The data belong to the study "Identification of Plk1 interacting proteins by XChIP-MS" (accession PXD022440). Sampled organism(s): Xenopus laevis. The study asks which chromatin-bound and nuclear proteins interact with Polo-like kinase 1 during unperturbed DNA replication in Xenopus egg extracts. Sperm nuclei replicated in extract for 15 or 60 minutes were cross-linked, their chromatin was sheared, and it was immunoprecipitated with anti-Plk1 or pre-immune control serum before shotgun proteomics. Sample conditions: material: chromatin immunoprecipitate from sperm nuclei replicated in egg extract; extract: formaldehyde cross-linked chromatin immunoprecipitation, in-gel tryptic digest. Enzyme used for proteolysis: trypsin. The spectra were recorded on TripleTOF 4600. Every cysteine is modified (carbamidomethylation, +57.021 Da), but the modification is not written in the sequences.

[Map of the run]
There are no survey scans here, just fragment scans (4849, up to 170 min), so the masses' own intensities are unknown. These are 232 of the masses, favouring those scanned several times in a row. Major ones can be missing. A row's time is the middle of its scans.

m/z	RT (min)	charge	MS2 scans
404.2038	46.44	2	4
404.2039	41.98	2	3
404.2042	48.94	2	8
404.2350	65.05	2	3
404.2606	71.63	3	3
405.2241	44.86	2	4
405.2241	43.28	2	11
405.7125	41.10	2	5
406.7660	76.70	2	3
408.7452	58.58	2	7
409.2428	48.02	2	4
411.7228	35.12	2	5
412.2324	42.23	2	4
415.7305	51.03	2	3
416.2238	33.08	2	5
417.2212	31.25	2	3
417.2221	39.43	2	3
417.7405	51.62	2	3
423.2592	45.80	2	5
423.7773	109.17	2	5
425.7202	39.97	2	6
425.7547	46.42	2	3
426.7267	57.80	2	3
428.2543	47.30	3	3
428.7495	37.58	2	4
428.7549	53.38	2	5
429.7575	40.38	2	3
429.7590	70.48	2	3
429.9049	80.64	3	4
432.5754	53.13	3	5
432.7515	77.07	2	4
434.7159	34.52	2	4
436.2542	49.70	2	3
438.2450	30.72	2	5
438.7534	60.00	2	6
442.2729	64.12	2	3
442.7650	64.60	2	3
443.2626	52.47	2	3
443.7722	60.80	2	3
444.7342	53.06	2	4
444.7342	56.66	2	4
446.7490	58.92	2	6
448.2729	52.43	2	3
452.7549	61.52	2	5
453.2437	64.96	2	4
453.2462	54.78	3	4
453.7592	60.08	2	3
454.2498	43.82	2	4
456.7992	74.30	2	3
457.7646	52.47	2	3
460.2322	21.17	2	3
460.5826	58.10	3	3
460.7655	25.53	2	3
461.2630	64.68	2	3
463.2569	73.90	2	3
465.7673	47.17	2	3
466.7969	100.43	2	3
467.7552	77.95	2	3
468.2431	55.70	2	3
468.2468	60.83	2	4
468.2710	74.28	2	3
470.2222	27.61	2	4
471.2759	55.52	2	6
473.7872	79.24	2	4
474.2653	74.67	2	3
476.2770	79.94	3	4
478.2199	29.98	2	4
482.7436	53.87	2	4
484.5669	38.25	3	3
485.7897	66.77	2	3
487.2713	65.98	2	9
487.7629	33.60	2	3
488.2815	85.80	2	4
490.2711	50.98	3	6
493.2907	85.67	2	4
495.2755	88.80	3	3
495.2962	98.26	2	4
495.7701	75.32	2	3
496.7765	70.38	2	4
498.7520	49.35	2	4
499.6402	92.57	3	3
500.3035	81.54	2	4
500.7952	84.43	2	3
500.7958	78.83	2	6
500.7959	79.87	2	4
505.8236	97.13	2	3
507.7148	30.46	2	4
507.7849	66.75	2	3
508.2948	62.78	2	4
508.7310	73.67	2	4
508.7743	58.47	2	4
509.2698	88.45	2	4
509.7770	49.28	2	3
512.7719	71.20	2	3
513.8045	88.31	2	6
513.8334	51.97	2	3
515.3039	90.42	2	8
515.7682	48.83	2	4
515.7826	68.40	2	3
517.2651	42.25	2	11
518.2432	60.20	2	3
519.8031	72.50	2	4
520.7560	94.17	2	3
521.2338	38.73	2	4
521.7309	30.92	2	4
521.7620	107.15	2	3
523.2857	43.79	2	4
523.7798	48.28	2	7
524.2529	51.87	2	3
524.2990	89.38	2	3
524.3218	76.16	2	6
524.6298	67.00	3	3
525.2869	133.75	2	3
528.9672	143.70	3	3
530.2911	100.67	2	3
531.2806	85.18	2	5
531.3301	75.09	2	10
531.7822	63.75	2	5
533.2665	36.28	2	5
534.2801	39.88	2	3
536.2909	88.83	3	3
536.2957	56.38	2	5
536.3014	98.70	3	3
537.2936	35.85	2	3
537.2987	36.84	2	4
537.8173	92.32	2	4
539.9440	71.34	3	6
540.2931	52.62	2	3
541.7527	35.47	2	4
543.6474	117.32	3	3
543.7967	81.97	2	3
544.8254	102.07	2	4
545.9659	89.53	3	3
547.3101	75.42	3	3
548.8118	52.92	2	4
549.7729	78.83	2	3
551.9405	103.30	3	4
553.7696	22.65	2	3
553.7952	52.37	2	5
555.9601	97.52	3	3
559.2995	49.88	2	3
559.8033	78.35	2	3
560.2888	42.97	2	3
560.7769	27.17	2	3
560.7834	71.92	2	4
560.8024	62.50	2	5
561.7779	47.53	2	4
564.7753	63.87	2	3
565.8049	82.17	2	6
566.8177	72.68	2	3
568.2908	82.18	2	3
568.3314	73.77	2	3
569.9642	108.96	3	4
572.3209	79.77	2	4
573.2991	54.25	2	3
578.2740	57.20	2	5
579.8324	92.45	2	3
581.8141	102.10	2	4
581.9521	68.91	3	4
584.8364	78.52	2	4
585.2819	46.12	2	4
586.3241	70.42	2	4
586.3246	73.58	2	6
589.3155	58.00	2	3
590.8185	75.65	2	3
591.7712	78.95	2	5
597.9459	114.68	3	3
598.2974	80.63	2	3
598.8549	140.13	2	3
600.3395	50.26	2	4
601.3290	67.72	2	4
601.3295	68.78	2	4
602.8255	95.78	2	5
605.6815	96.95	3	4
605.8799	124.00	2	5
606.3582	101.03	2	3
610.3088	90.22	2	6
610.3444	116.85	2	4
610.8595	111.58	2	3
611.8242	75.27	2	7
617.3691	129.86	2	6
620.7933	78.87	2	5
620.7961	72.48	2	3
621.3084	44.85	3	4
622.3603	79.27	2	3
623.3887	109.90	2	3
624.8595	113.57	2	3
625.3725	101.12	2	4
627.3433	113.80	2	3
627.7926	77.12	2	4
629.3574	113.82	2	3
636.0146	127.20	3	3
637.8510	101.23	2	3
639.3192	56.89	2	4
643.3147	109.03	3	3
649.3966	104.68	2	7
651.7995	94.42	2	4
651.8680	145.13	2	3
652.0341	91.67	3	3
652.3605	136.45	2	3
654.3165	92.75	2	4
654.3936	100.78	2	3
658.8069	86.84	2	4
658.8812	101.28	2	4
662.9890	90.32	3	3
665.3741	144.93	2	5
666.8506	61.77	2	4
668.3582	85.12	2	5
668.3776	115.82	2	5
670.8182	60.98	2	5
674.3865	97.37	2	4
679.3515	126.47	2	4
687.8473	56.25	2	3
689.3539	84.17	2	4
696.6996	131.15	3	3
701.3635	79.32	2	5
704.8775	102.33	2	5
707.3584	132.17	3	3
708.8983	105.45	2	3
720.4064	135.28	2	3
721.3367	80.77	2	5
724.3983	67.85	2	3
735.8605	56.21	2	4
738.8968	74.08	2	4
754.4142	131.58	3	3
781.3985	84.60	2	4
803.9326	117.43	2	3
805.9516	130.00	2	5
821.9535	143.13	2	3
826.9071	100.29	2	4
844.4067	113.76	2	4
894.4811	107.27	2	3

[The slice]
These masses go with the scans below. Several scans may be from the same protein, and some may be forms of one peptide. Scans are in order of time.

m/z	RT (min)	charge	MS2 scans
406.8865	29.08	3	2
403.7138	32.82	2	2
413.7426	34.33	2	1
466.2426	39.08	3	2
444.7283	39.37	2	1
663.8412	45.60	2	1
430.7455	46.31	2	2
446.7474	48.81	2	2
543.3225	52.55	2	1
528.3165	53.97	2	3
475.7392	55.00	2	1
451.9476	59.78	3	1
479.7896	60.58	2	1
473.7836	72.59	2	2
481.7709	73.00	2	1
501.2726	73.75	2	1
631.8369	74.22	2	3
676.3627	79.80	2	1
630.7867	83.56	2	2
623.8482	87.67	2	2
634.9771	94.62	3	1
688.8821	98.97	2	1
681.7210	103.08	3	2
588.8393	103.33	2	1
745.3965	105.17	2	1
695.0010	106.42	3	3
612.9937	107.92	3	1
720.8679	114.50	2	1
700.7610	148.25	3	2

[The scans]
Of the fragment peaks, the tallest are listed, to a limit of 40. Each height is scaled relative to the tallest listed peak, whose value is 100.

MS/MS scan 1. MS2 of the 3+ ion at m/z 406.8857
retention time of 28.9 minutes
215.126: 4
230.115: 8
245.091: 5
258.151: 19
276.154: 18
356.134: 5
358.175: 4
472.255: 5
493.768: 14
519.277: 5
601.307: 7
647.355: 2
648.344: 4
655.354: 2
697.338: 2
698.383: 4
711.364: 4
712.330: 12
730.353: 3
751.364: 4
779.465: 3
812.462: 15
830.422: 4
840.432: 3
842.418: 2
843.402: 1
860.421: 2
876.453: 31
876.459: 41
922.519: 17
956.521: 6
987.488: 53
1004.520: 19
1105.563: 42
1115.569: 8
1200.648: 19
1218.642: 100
Top hit: LTQPM[Oxidation]IKDEK
Certainty: strong
From: NADH-ubiquinone oxidoreductase 75 kDa subunit, mitochondrial (ndufs1.L, A0A8J0TIW2)
Interpreted peaks: 276.154 is y(2) | 519.277 is y(4) | 876.453 is y(7) | 1004.520 is y(8) | 1105.563 is y(9) | 472.255 is b(8)²⁺ | 258.151 is y(2)-H2O | 987.488 is y(8)-NH3 | 1218.642 is parent | 601.307 is int. PM[Oxidation]IKD | 730.353 is int. PM[Oxidation]IKDE

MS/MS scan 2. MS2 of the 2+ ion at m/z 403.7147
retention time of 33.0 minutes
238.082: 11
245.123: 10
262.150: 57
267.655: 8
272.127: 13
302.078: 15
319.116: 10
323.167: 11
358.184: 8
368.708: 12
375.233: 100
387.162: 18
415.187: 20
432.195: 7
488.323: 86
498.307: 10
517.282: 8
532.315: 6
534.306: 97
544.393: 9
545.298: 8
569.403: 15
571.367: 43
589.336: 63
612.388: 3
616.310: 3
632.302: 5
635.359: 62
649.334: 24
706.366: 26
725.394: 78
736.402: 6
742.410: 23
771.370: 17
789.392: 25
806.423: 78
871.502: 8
Top hit: GNM[Oxidation]LLSR
Certainty: very strong
From: NIPSNAP domain-containing protein (XELAEV_18012772mg, A0A974HYQ8)
Interpreted peaks: 262.150 is y(2) | 375.233 is y(3) | 488.323 is y(4) | 635.359 is y(5) | 432.195 is b(4) | 632.302 is b(6) | 245.123 is y(2)-NH3 | 302.078 is b(3)-NH3 | 806.423 is parent

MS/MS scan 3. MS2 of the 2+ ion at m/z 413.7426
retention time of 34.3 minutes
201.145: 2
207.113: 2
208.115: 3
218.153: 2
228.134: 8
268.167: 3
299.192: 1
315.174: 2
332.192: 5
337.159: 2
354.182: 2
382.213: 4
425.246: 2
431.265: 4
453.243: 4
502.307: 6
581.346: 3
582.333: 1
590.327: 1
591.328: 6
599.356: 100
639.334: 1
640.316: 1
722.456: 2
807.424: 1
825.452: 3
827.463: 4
Top hit: NIPAVNAK
Certainty: very strong
From: Large ribosomal subunit protein uL30m (mrpl30.S, A0A1L8H8R4)
Interpreted peaks: 218.153 is y(2) | 332.192 is y(3) | 431.265 is y(4) | 502.307 is y(5) | 599.356 is y(6) | 228.134 is b(2) | 315.174 is y(3)-NH3 | 582.333 is y(6)-NH3 | 591.328 is b(6)-H2O | 268.167 is int. PAV | 382.213 is int. PAVN

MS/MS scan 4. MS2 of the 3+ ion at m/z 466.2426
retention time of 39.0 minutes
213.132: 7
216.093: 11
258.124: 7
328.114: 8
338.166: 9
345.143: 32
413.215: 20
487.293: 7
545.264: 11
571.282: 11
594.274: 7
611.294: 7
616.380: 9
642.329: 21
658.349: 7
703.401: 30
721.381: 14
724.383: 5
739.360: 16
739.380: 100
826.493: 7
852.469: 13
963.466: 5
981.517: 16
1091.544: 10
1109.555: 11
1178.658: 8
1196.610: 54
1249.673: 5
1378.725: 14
Top hit: SLSQELPASAHEK
Certainty: very strong
From: Very long-chain specific acyl-CoA dehydrogenase, mitochondrial (acadvl.L, A0A1L8H4A9)
Interpreted peaks: 413.215 is y(3) | 571.282 is y(5) | 642.329 is y(6) | 739.380 is y(7) | 852.469 is y(8) | 981.517 is y(9) | 1109.555 is y(10) | 1196.610 is y(11) | 545.264 is b(5) | 658.349 is b(6) | 721.381 is y(7)-H2O | 1091.544 is y(10)-H2O | 345.143 is int. SQE

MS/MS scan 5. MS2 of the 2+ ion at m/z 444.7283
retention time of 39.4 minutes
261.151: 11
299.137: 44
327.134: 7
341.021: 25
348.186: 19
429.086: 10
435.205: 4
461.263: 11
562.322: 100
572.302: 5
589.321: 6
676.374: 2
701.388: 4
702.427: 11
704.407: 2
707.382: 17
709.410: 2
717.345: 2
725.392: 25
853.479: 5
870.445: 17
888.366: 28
Top hit: YYTLSGGK
Certainty: very strong
From: Very long-chain specific acyl-CoA dehydrogenase, mitochondrial (acadvl.L, A0A1L8H4A9)
Interpreted peaks: 261.151 is y(3) | 348.186 is y(4) | 461.263 is y(5) | 562.322 is y(6) | 725.392 is y(7) | 327.134 is b(2) | 707.382 is y(7)-H2O | 299.137 is a(2)

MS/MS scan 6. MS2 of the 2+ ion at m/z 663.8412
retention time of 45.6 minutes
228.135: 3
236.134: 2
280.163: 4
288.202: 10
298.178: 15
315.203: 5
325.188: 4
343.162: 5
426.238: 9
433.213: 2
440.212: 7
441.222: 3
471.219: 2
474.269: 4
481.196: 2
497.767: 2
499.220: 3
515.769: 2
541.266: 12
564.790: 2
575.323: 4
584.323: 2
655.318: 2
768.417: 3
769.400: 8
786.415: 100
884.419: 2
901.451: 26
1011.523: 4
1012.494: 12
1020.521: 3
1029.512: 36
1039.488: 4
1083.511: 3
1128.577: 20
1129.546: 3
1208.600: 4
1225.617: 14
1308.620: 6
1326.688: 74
Top hit: TPVQDPNTGEIR
Certainty: very strong
From: Very long-chain specific acyl-CoA dehydrogenase, mitochondrial (acadvl.L, A0A1L8H4A9)
Interpreted peaks: 288.202 is y(2) | 474.269 is y(4) | 575.323 is y(5) | 786.415 is y(7) | 901.451 is y(8) | 1029.512 is y(9) | 1128.577 is y(10) | 564.790 is y(10)²⁺ | 1225.617 is y(11) | 298.178 is b(3) | 426.238 is b(4) | 541.266 is b(5) | 1039.488 is b(10) | 768.417 is y(7)-H2O | 769.400 is y(7)-NH3 | 884.419 is y(8)-NH3 | 1012.494 is y(9)-NH3 | 1208.600 is y(11)-NH3 | 280.163 is b(3)-H2O | 655.318 is parent-NH3²⁺ | 228.135 is int. VQ | 325.188 is int. PVQ | 343.162 is int. VQD | 499.220 is int. PNTGE

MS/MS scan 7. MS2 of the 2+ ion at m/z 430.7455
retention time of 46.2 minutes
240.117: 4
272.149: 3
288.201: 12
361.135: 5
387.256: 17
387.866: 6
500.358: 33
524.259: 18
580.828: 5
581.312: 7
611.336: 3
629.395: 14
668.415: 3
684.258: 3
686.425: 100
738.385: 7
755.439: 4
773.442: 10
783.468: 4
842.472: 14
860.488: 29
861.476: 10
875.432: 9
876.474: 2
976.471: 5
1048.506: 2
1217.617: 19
Top hit: SSGELVIR
Certainty: very strong
From: Large ribosomal subunit protein uL30m (mrpl30.S, A0A1L8H8R4)
Interpreted peaks: 288.201 is y(2) | 500.358 is y(4) | 629.395 is y(5) | 686.425 is y(6) | 773.442 is y(7) | 361.135 is b(4) | 668.415 is y(6)-H2O | 755.439 is y(7)-H2O

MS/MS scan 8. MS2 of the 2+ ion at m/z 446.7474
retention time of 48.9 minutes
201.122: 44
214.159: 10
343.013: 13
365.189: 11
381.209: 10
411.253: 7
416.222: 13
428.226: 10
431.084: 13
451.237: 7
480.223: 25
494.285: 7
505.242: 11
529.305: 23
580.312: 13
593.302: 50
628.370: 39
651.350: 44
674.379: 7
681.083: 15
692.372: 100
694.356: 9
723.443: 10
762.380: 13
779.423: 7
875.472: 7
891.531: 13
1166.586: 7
Top hit: SIVLDAM[Oxidation]K
Certainty: strong
From: Large ribosomal subunit protein mL62 (mrpl58.L, A0A974BY13)
Interpreted peaks: 365.189 is y(3) | 593.302 is y(5) | 692.372 is y(6) | 201.122 is b(2) | 628.370 is y(6)-CH4SO

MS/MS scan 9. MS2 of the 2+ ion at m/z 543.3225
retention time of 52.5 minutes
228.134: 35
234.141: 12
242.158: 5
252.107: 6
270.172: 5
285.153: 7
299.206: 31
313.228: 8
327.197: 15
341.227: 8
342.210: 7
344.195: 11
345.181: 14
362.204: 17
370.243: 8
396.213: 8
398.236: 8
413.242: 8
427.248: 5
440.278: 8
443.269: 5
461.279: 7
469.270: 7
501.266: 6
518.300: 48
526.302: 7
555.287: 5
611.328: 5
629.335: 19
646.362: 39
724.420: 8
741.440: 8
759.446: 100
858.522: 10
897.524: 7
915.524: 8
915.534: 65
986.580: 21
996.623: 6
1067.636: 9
Top hit: VAGVLQGVQSK
Certainty: very strong
From: a variant or close relative of NADH-ubiquinone oxidoreductase 75 kDa subunit, mitochondrial (ndufs1.L, A0A8J0TIW2)
Interpreted peaks: 234.141 is y(2) | 362.204 is y(3) | 461.279 is y(4) | 518.300 is y(5) | 646.362 is y(6) | 759.446 is y(7) | 915.524 is y(9) | 986.580 is y(10) | 228.134 is b(3) | 327.197 is b(4) | 440.278 is b(5) | 344.195 is y(3)-H2O | 345.181 is y(3)-NH3 | 443.269 is y(4)-H2O | 501.266 is y(5)-NH3 | 629.335 is y(6)-NH3 | 741.440 is y(7)-H2O | 897.524 is y(9)-H2O | 299.206 is a(4) | 285.153 is int. QGV

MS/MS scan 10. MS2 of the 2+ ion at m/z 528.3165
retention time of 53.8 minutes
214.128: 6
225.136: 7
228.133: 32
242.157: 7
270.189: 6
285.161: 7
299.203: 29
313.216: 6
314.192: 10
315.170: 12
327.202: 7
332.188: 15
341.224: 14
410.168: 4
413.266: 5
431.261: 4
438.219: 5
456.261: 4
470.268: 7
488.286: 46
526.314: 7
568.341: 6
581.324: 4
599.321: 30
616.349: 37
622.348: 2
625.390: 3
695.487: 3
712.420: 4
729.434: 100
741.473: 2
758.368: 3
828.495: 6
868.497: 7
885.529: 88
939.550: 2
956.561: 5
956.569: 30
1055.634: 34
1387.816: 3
Top hit: VAGVLQGVQGK
Certainty: very strong
From: NADH-ubiquinone oxidoreductase 75 kDa subunit, mitochondrial (ndufs1.L, A0A8J0TIW2)
Interpreted peaks: 332.188 is y(3) | 431.261 is y(4) | 488.286 is y(5) | 616.349 is y(6) | 729.434 is y(7) | 828.495 is y(8) | 885.529 is y(9) | 956.561 is y(10) | 228.133 is b(3) | 327.202 is b(4) | 568.341 is b(6) | 315.170 is y(3)-NH3 | 599.321 is y(6)-NH3 | 868.497 is y(9)-NH3 | 470.268 is y(10)-NH3²⁺

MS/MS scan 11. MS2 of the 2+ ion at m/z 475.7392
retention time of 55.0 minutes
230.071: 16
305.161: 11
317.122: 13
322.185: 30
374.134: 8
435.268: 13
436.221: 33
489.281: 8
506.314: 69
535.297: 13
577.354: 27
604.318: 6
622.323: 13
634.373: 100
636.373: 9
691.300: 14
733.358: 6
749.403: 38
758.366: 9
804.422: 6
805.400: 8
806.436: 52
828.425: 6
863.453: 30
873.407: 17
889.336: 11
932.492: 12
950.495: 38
Top hit: SGGDGAALFR
Certainty: very strong
From: Very long-chain specific acyl-CoA dehydrogenase, mitochondrial (acadvl.L, A0A1L8H4A9)
Interpreted peaks: 322.185 is y(2) | 435.268 is y(3) | 506.314 is y(4) | 577.354 is y(5) | 634.373 is y(6) | 749.403 is y(7) | 806.436 is y(8) | 863.453 is y(9) | 374.134 is b(5) | 305.161 is y(2)-NH3 | 489.281 is y(4)-NH3 | 758.366 is b(9)-H2O

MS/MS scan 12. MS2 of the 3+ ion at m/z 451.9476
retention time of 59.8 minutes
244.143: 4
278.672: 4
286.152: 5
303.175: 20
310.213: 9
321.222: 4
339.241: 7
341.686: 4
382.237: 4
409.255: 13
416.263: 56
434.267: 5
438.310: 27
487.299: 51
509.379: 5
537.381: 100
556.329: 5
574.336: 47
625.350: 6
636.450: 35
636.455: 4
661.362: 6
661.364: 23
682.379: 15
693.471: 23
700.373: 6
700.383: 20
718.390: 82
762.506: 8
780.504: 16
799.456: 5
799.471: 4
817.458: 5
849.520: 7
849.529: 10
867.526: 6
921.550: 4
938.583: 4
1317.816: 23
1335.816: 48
Top hit: KPIVVVGSSALQR
Certainty: very strong
From: NADH-ubiquinone oxidoreductase 75 kDa subunit, mitochondrial (ndufs1.L, A0A8J0TIW2)
Interpreted peaks: 303.175 is y(2) | 416.263 is y(3) | 487.299 is y(4) | 574.336 is y(5) | 661.364 is y(6) | 718.390 is y(7) | 817.458 is y(8) | 339.241 is b(3) | 438.310 is b(4) | 537.381 is b(5) | 636.450 is b(6) | 693.471 is b(7) | 780.504 is b(8) | 867.526 is b(9) | 434.267 is b(9)²⁺ | 938.583 is b(10) | 286.152 is y(2)-NH3 | 556.329 is y(5)-H2O | 700.373 is y(7)-H2O | 799.456 is y(8)-H2O | 310.213 is b(6)-NH3²⁺ | 762.506 is b(8)-H2O | 382.237 is b(8)-NH3²⁺ | 849.520 is b(9)-H2O | 921.550 is b(10)-NH3

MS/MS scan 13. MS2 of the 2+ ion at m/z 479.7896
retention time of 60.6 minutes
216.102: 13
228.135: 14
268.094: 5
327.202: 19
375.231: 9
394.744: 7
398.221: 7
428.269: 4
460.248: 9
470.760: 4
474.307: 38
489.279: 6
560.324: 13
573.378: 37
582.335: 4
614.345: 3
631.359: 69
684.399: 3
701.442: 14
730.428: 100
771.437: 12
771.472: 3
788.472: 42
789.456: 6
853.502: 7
Top hit: GISQVVISR
Certainty: very strong
From: Sidoreflexin (sfxn2.L, A0A8J1L6Q3)
Interpreted peaks: 474.307 is y(4) | 573.378 is y(5) | 701.442 is y(6) | 788.472 is y(7) | 394.744 is y(7)²⁺ | 771.437 is y(7)-NH3

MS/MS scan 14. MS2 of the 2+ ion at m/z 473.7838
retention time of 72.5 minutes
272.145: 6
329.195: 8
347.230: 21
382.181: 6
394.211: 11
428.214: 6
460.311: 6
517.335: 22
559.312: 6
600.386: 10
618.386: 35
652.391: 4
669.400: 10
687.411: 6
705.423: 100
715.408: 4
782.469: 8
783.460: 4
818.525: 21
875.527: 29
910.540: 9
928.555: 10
Top hit: AGLSTGLSLK
Certainty: very strong
From: Very long-chain specific acyl-CoA dehydrogenase, mitochondrial (acadvl.L, A0A1L8H4A9)
Interpreted peaks: 347.230 is y(3) | 460.311 is y(4) | 517.335 is y(5) | 618.386 is y(6) | 705.423 is y(7) | 875.527 is y(9) | 687.411 is y(7)-H2O

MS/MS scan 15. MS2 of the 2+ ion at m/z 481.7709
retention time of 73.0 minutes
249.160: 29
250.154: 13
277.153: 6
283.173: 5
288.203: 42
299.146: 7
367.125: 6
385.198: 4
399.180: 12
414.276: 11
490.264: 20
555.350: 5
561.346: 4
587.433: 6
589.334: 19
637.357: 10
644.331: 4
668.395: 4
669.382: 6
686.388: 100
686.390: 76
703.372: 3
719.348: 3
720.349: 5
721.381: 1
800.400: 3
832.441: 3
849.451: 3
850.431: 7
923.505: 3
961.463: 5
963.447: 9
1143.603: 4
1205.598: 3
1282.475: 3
Top hit: LYPVSDLR
Certainty: very strong
From: Large ribosomal subunit protein mL62 (mrpl58.L, A0A974BY13)
Interpreted peaks: 288.203 is y(2) | 490.264 is y(4) | 589.334 is y(5) | 686.388 is y(6) | 849.451 is y(7) | 277.153 is b(2) | 249.160 is a(2)

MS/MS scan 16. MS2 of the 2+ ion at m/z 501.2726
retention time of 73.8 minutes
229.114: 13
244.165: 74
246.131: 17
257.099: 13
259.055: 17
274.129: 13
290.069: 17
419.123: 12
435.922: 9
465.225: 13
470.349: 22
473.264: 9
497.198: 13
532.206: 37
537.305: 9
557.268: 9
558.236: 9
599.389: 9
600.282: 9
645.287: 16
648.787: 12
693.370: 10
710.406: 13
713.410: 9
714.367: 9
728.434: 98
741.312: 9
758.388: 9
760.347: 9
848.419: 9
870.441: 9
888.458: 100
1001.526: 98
Top hit: LCEELLPK
Certainty: strong
From: NIPSNAP domain-containing protein (XELAEV_18012772mg, A0A974HYQ8)
Interpreted peaks: 244.165 is y(2) | 888.458 is y(7) | 532.206 is b(4) | 645.287 is b(5) | 758.388 is b(6) | 710.406 is y(6)-H2O | 870.441 is y(7)-H2O | 246.131 is a(2) | 1001.526 is parent | 419.123 is int. CEE

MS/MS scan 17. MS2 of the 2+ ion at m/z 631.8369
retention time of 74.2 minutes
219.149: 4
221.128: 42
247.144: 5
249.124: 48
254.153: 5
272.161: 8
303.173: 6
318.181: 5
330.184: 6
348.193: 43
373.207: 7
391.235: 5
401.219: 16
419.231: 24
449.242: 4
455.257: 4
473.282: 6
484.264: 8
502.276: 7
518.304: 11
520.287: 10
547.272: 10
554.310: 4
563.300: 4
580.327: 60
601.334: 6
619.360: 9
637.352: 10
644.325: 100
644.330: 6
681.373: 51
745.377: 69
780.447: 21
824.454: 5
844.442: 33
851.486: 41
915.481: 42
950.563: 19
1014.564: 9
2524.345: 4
Top hit: TFVAVTPPGM[Oxidation]AR
Certainty: very strong
From: NADH-ubiquinone oxidoreductase 75 kDa subunit, mitochondrial (ndufs1.L, A0A8J0TIW2)
Interpreted peaks: 547.272 is y(5) | 644.325 is y(6) | 745.377 is y(7) | 844.442 is y(8) | 915.481 is y(9) | 1014.564 is y(10) | 249.124 is b(2) | 348.193 is b(3) | 419.231 is b(4) | 518.304 is b(5) | 619.360 is b(6) | 580.327 is y(6)-CH4SO | 681.373 is y(7)-CH4SO | 780.447 is y(8)-CH4SO | 851.486 is y(9)-CH4SO | 449.242 is y(9)-H2O²⁺ | 330.184 is b(3)-H2O | 401.219 is b(4)-H2O | 601.334 is b(6)-H2O | 221.128 is a(2) | 391.235 is a(4) | 247.144 is int. FV | 254.153 is int. AVT-H2O | 272.161 is int. AVT

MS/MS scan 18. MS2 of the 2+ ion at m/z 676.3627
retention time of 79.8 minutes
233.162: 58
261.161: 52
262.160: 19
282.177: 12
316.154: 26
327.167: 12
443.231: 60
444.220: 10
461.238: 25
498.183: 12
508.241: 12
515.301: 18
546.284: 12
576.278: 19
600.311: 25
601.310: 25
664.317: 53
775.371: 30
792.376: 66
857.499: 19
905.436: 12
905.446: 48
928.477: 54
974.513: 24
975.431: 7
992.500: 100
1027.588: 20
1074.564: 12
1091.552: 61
Top hit: LFVSLQGM[Oxidation]QGAGK
Certainty: strong
From: Very long-chain specific acyl-CoA dehydrogenase, mitochondrial (acadvl.L, A0A1L8H4A9)
Interpreted peaks: 664.317 is y(7) | 792.376 is y(8) | 905.446 is y(9) | 992.500 is y(10) | 1091.552 is y(11) | 546.284 is y(11)²⁺ | 261.161 is b(2) | 443.231 is y(5)-NH3 | 600.311 is y(7)-CH4SO | 233.162 is a(2)

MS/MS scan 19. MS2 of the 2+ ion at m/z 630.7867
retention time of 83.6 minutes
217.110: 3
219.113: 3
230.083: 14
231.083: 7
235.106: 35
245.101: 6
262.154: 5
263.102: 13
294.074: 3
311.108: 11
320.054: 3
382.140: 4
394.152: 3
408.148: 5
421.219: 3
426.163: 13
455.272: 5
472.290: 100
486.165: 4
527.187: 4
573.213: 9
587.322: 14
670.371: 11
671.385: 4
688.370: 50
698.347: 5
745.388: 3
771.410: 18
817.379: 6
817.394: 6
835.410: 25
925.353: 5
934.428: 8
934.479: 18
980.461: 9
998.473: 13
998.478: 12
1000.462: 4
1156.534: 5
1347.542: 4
Top hit: DFYM[Oxidation]TDPISR
Certainty: very strong
From: NADH-ubiquinone oxidoreductase 75 kDa subunit, mitochondrial (ndufs1.L, A0A8J0TIW2)
Interpreted peaks: 262.154 is y(2) | 472.290 is y(4) | 587.322 is y(5) | 688.370 is y(6) | 835.410 is y(7) | 998.473 is y(8) | 263.102 is b(2) | 426.163 is b(3) | 573.213 is b(4) | 455.272 is y(4)-NH3 | 670.371 is y(6)-H2O | 771.410 is y(7)-CH4SO | 817.394 is y(7)-H2O | 934.479 is y(8)-CH4SO | 980.461 is y(8)-H2O | 235.106 is a(2) | 311.108 is int. YM[Oxidation] | 527.187 is int. YM[Oxidation]TD

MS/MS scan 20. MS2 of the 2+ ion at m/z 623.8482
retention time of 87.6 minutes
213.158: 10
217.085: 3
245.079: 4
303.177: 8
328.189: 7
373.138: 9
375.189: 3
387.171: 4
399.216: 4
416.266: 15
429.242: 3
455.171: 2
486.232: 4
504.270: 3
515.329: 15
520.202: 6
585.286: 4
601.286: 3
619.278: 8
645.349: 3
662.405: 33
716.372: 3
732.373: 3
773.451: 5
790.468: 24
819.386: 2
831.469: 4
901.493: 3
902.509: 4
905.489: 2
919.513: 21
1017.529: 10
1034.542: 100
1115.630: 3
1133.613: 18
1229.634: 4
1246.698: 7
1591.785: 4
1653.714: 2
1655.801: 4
Top hit: IVDEQFVLQR
Certainty: very strong
From: Very long-chain specific acyl-CoA dehydrogenase, mitochondrial (acadvl.L, A0A1L8H4A9)
Interpreted peaks: 303.177 is y(2) | 416.266 is y(3) | 515.329 is y(4) | 662.405 is y(5) | 790.468 is y(6) | 919.513 is y(7) | 1034.542 is y(8) | 1133.613 is y(9) | 213.158 is b(2) | 328.189 is b(3) | 585.286 is b(5) | 732.373 is b(6) | 773.451 is y(6)-NH3 | 901.493 is y(7)-H2O | 1017.529 is y(8)-NH3 | 1246.698 is parent | 217.085 is int. DE-CO | 245.079 is int. DE | 373.138 is int. DEQ

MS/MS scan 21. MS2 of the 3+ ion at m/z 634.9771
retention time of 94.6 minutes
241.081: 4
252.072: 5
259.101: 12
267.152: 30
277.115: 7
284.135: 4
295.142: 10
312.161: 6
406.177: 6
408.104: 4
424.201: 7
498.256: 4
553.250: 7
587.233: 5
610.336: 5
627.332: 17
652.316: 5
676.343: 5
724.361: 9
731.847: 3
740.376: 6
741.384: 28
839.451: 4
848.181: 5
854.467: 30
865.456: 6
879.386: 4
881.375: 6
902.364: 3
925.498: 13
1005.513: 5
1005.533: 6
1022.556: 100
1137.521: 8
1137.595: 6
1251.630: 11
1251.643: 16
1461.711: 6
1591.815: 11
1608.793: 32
Top hit: FFEEVNDPALNDSLHR
Certainty: strong
From: Very long-chain specific acyl-CoA dehydrogenase, mitochondrial (acadvl.L, A0A1L8H4A9)
Interpreted peaks: 627.332 is y(5) | 741.384 is y(6) | 854.467 is y(7) | 925.498 is y(8) | 1022.556 is y(9) | 1137.595 is y(10) | 1251.630 is y(11) | 740.376 is y(13)²⁺ | 1608.793 is y(14) | 652.316 is b(5) | 1005.533 is y(9)-NH3 | 267.152 is a(2)

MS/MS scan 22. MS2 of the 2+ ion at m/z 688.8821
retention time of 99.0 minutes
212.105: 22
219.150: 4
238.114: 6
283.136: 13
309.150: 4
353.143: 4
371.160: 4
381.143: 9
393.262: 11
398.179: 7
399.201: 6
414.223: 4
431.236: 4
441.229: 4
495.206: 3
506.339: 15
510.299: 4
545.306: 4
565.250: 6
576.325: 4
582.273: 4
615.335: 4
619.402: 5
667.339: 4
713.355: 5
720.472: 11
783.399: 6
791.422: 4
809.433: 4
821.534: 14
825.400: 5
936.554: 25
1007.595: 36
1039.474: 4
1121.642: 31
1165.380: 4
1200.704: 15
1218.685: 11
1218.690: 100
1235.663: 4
Top hit: ASPNADTTILFVK
Certainty: very strong
From: Translocon-associated protein subunit alpha (ssr1.L, A0A8J0VI77)
Interpreted peaks: 506.339 is y(4) | 720.472 is y(6) | 821.534 is y(7) | 936.554 is y(8) | 1007.595 is y(9) | 1121.642 is y(10) | 1218.685 is y(11) | 353.143 is b(4)-NH3

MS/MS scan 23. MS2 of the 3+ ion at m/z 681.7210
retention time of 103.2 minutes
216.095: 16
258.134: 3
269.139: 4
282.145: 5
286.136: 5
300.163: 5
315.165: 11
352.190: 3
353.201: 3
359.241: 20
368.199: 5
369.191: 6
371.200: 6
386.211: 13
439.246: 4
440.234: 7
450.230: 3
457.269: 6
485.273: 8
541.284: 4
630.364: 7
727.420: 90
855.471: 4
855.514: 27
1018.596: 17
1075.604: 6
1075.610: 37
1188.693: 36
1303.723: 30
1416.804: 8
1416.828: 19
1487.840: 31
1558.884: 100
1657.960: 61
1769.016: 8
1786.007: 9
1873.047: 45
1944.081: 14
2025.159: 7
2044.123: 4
Top hit: VASQVAALDLGYKPGVDAIR
Certainty: very strong
From: NADH-ubiquinone oxidoreductase 75 kDa subunit, mitochondrial (ndufs1.L, A0A8J0TIW2)
Interpreted peaks: 359.241 is y(3) | 630.364 is y(6) | 727.420 is y(7) | 855.514 is y(8) | 1018.596 is y(9) | 1075.604 is y(10) | 1188.693 is y(11) | 1303.723 is y(12) | 1416.804 is y(13) | 1487.840 is y(14) | 1558.884 is y(15) | 1657.960 is y(16) | 1786.007 is y(17) | 1873.047 is y(18) | 1944.081 is y(19) | 386.211 is b(4) | 485.273 is b(5) | 855.471 is b(9) | 368.199 is b(4)-H2O | 371.200 is int. AALD

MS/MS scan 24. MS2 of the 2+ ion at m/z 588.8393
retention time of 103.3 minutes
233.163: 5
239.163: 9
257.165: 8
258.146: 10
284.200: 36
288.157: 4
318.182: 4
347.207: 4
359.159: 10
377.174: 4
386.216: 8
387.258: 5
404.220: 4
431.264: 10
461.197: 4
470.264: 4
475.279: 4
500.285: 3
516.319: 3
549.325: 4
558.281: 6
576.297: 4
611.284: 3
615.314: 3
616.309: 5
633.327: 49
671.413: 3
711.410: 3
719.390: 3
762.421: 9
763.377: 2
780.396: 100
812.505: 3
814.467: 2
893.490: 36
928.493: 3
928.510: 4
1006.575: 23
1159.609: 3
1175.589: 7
Top hit: GILLFGTAEQK
Certainty: very strong
From: Very long-chain specific acyl-CoA dehydrogenase, mitochondrial (acadvl.L, A0A1L8H4A9)
Interpreted peaks: 404.220 is y(3) | 576.297 is y(5) | 633.327 is y(6) | 780.396 is y(7) | 893.490 is y(8) | 1006.575 is y(9) | 284.200 is b(3) | 257.165 is y(2)-H2O | 258.146 is y(2)-NH3 | 558.281 is y(5)-H2O | 615.314 is y(6)-H2O | 616.309 is y(6)-NH3 | 763.377 is y(7)-NH3 | 318.182 is int. LFG | 359.159 is int. GTAE

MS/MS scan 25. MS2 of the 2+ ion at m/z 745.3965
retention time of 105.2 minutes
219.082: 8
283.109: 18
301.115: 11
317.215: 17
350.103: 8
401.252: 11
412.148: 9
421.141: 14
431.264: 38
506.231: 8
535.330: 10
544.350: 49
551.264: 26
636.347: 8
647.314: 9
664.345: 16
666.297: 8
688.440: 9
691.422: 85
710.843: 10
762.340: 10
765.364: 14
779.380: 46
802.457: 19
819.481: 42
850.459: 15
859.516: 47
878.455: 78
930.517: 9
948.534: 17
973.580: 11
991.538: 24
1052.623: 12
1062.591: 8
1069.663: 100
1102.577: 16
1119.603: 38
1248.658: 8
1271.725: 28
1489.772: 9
Top hit: AM[Oxidation]SDPLGNSSLLLR
Certainty: strong
From: Very long-chain specific acyl-CoA dehydrogenase, mitochondrial (acadvl.L, A0A1L8H4A9)
Interpreted peaks: 688.440 is y(6) | 859.516 is y(8) | 1069.663 is y(10) | 535.330 is y(10)²⁺ | 1271.725 is y(12) | 636.347 is y(12)²⁺ | 219.082 is b(2) | 421.141 is b(4) | 1052.623 is y(10)-NH3 | 1489.772 is parent

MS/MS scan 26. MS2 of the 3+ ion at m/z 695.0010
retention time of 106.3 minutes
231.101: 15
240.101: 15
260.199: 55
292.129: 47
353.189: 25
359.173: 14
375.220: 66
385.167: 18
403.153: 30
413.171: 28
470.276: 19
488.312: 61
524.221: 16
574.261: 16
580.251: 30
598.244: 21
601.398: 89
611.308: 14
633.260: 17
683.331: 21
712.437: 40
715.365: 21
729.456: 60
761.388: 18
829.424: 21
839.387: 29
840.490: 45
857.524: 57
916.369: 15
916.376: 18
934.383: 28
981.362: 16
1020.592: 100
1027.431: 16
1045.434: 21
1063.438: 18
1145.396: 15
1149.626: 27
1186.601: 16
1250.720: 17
Top hit: no reliable match

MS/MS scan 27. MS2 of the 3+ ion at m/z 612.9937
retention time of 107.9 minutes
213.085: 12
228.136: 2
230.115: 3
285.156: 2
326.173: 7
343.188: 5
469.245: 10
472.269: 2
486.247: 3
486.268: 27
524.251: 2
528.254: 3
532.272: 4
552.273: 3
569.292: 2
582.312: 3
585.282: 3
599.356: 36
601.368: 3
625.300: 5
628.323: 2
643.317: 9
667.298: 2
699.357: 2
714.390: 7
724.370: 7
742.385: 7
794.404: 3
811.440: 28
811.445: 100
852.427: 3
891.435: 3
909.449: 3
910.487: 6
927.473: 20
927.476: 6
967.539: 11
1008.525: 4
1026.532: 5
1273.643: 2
Top hit: TAGLGDQVQGVPDIPVDR
Certainty: very strong
From: Large ribosomal subunit protein mL62 (mrpl58.L, A0A974BY13)
Interpreted peaks: 486.268 is y(4) | 599.356 is y(5) | 714.390 is y(6) | 811.440 is y(7) | 910.487 is y(8) | 967.539 is y(9) | 230.115 is b(3) | 643.317 is b(7) | 742.385 is b(8) | 927.473 is b(10) | 1026.532 is b(11) | 469.245 is y(4)-NH3 | 794.404 is y(7)-NH3 | 625.300 is b(7)-H2O | 724.370 is b(8)-H2O | 852.427 is b(9)-H2O | 909.449 is b(10)-H2O | 1008.525 is b(11)-H2O | 228.136 is int. QV | 326.173 is int. PDI

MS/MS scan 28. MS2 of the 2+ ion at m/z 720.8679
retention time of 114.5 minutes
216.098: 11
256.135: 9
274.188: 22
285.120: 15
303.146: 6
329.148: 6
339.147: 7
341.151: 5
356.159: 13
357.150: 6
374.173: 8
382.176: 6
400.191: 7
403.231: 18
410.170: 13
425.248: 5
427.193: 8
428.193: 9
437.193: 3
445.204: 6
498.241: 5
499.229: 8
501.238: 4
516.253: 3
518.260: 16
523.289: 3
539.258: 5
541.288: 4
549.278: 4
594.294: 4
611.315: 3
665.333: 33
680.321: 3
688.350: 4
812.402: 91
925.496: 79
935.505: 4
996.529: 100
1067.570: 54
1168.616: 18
Top hit: ASNTAALFFDEVR
Certainty: very strong
From: Very long-chain specific acyl-CoA dehydrogenase, mitochondrial (acadvl.L, A0A1L8H4A9)
Interpreted peaks: 274.188 is y(2) | 403.231 is y(3) | 518.260 is y(4) | 665.333 is y(5) | 812.402 is y(6) | 925.496 is y(7) | 996.529 is y(8) | 1067.570 is y(9) | 1168.616 is y(10) | 374.173 is b(4) | 445.204 is b(5) | 516.253 is b(6) | 501.238 is y(4)-NH3 | 356.159 is b(4)-H2O | 357.150 is b(4)-NH3 | 427.193 is b(5)-H2O | 498.241 is b(6)-H2O | 499.229 is b(6)-NH3 | 611.315 is b(7)-H2O | 216.098 is int. NT

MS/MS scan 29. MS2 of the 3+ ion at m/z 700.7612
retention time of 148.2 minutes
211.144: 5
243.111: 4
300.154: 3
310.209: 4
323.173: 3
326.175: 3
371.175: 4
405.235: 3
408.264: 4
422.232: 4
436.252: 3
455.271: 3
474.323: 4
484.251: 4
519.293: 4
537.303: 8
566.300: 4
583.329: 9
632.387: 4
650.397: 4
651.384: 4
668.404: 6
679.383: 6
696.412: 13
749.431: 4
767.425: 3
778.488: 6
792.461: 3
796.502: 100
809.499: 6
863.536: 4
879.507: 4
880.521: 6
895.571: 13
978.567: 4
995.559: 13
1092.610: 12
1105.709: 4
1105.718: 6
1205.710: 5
Top hit: LVNQQILADPLVPPQLTIK
Certainty: very strong
From: NADH-ubiquinone oxidoreductase 75 kDa subunit, mitochondrial (ndufs1.L, A0A8J0TIW2)
Interpreted peaks: 474.323 is y(4) | 796.502 is y(7) | 895.571 is y(8) | 1105.709 is y(10) | 455.271 is b(4) | 583.329 is b(5) | 696.412 is b(6) | 809.499 is b(7) | 880.521 is b(8) | 995.559 is b(9) | 1092.610 is b(10) | 1205.710 is b(11) | 778.488 is y(7)-H2O | 566.300 is b(5)-NH3 | 679.383 is b(6)-NH3 | 792.461 is b(7)-NH3 | 243.111 is int. NQ | 323.173 is int. PPQ | 326.175 is int. DPL | 632.387 is int. PLVPPQ | 650.397 is int. PPQLTI

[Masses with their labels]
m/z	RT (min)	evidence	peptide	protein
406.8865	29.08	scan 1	LTQPM[Oxidation]IKDEK	ndufs1.L
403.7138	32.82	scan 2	GNM[Oxidation]LLSR	NIPSNAP domain-containing protein (A0A974HYQ8)
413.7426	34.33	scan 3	NIPAVNAK	mrpl30.S
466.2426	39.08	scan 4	SLSQELPASAHEK	acadvl.L
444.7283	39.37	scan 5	YYTLSGGK	acadvl.L
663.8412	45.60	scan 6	TPVQDPNTGEIR	acadvl.L
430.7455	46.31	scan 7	SSGELVIR	mrpl30.S
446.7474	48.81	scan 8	SIVLDAM[Oxidation]K	mrpl58.L
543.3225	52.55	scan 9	VAGVLQGVQSK	a variant or close relative of ndufs1.L
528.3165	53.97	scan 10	VAGVLQGVQGK	ndufs1.L
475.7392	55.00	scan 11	SGGDGAALFR	acadvl.L
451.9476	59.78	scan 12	KPIVVVGSSALQR	ndufs1.L
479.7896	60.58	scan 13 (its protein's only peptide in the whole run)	GISQVVISR	sfxn2.L (rests on one peptide)
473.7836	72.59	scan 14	AGLSTGLSLK	acadvl.L
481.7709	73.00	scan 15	LYPVSDLR	mrpl58.L
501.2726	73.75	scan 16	LCEELLPK	NIPSNAP domain-containing protein (A0A974HYQ8)
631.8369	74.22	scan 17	TFVAVTPPGM[Oxidation]AR	ndufs1.L
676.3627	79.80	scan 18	LFVSLQGM[Oxidation]QGAGK	acadvl.L
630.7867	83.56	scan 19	DFYM[Oxidation]TDPISR	ndufs1.L
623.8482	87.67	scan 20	IVDEQFVLQR	acadvl.L
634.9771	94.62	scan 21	FFEEVNDPALNDSLHR	acadvl.L
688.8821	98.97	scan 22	ASPNADTTILFVK	ssr1.L
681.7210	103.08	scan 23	VASQVAALDLGYKPGVDAIR	ndufs1.L
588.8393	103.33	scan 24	GILLFGTAEQK	acadvl.L
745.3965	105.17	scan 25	AM[Oxidation]SDPLGNSSLLLR	acadvl.L
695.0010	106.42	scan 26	unknown	-
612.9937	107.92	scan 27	TAGLGDQVQGVPDIPVDR	mrpl58.L
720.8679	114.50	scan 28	ASNTAALFFDEVR	acadvl.L
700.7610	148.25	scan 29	LVNQQILADPLVPPQLTIK	ndufs1.L

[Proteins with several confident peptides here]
- Scans 1, 9, 10, 12, 17, 19, 23 and 29: 8 peptides of NADH-ubiquinone oxidoreductase 75 kDa subunit, mitochondrial (ndufs1.L, A0A8J0TIW2) or of its close relatives.
- Scans 2 and 16: 2 peptides of NIPSNAP domain-containing protein (XELAEV_18012772mg, A0A974HYQ8). These scans cover residues 88-95 and 154-160 of its 282 residues.
- Scans 3 and 7: 2 peptides of Large ribosomal subunit protein uL30m (mrpl30.S, A0A1L8H8R4). These scans cover residues 103-110 and 142-149 of its 162 residues.
- Scans 4, 5, 6, 11, 14, 18, 20, 21, 24, 25 and 28: 11 peptides of Very long-chain specific acyl-CoA dehydrogenase, mitochondrial (acadvl.L, A0A1L8H4A9). These scans cover residues 96-111, 172-182, 224-231, 249-260, 287-299, 453-465, 473-486, 496-505, 541-550, 571-583 and 606-615 of its 638 residues.
- Scans 8, 15 and 27: 3 peptides of Large ribosomal subunit protein mL62 (mrpl58.L, A0A974BY13). These scans cover residues 34-59 and 139-146 of its 189 residues.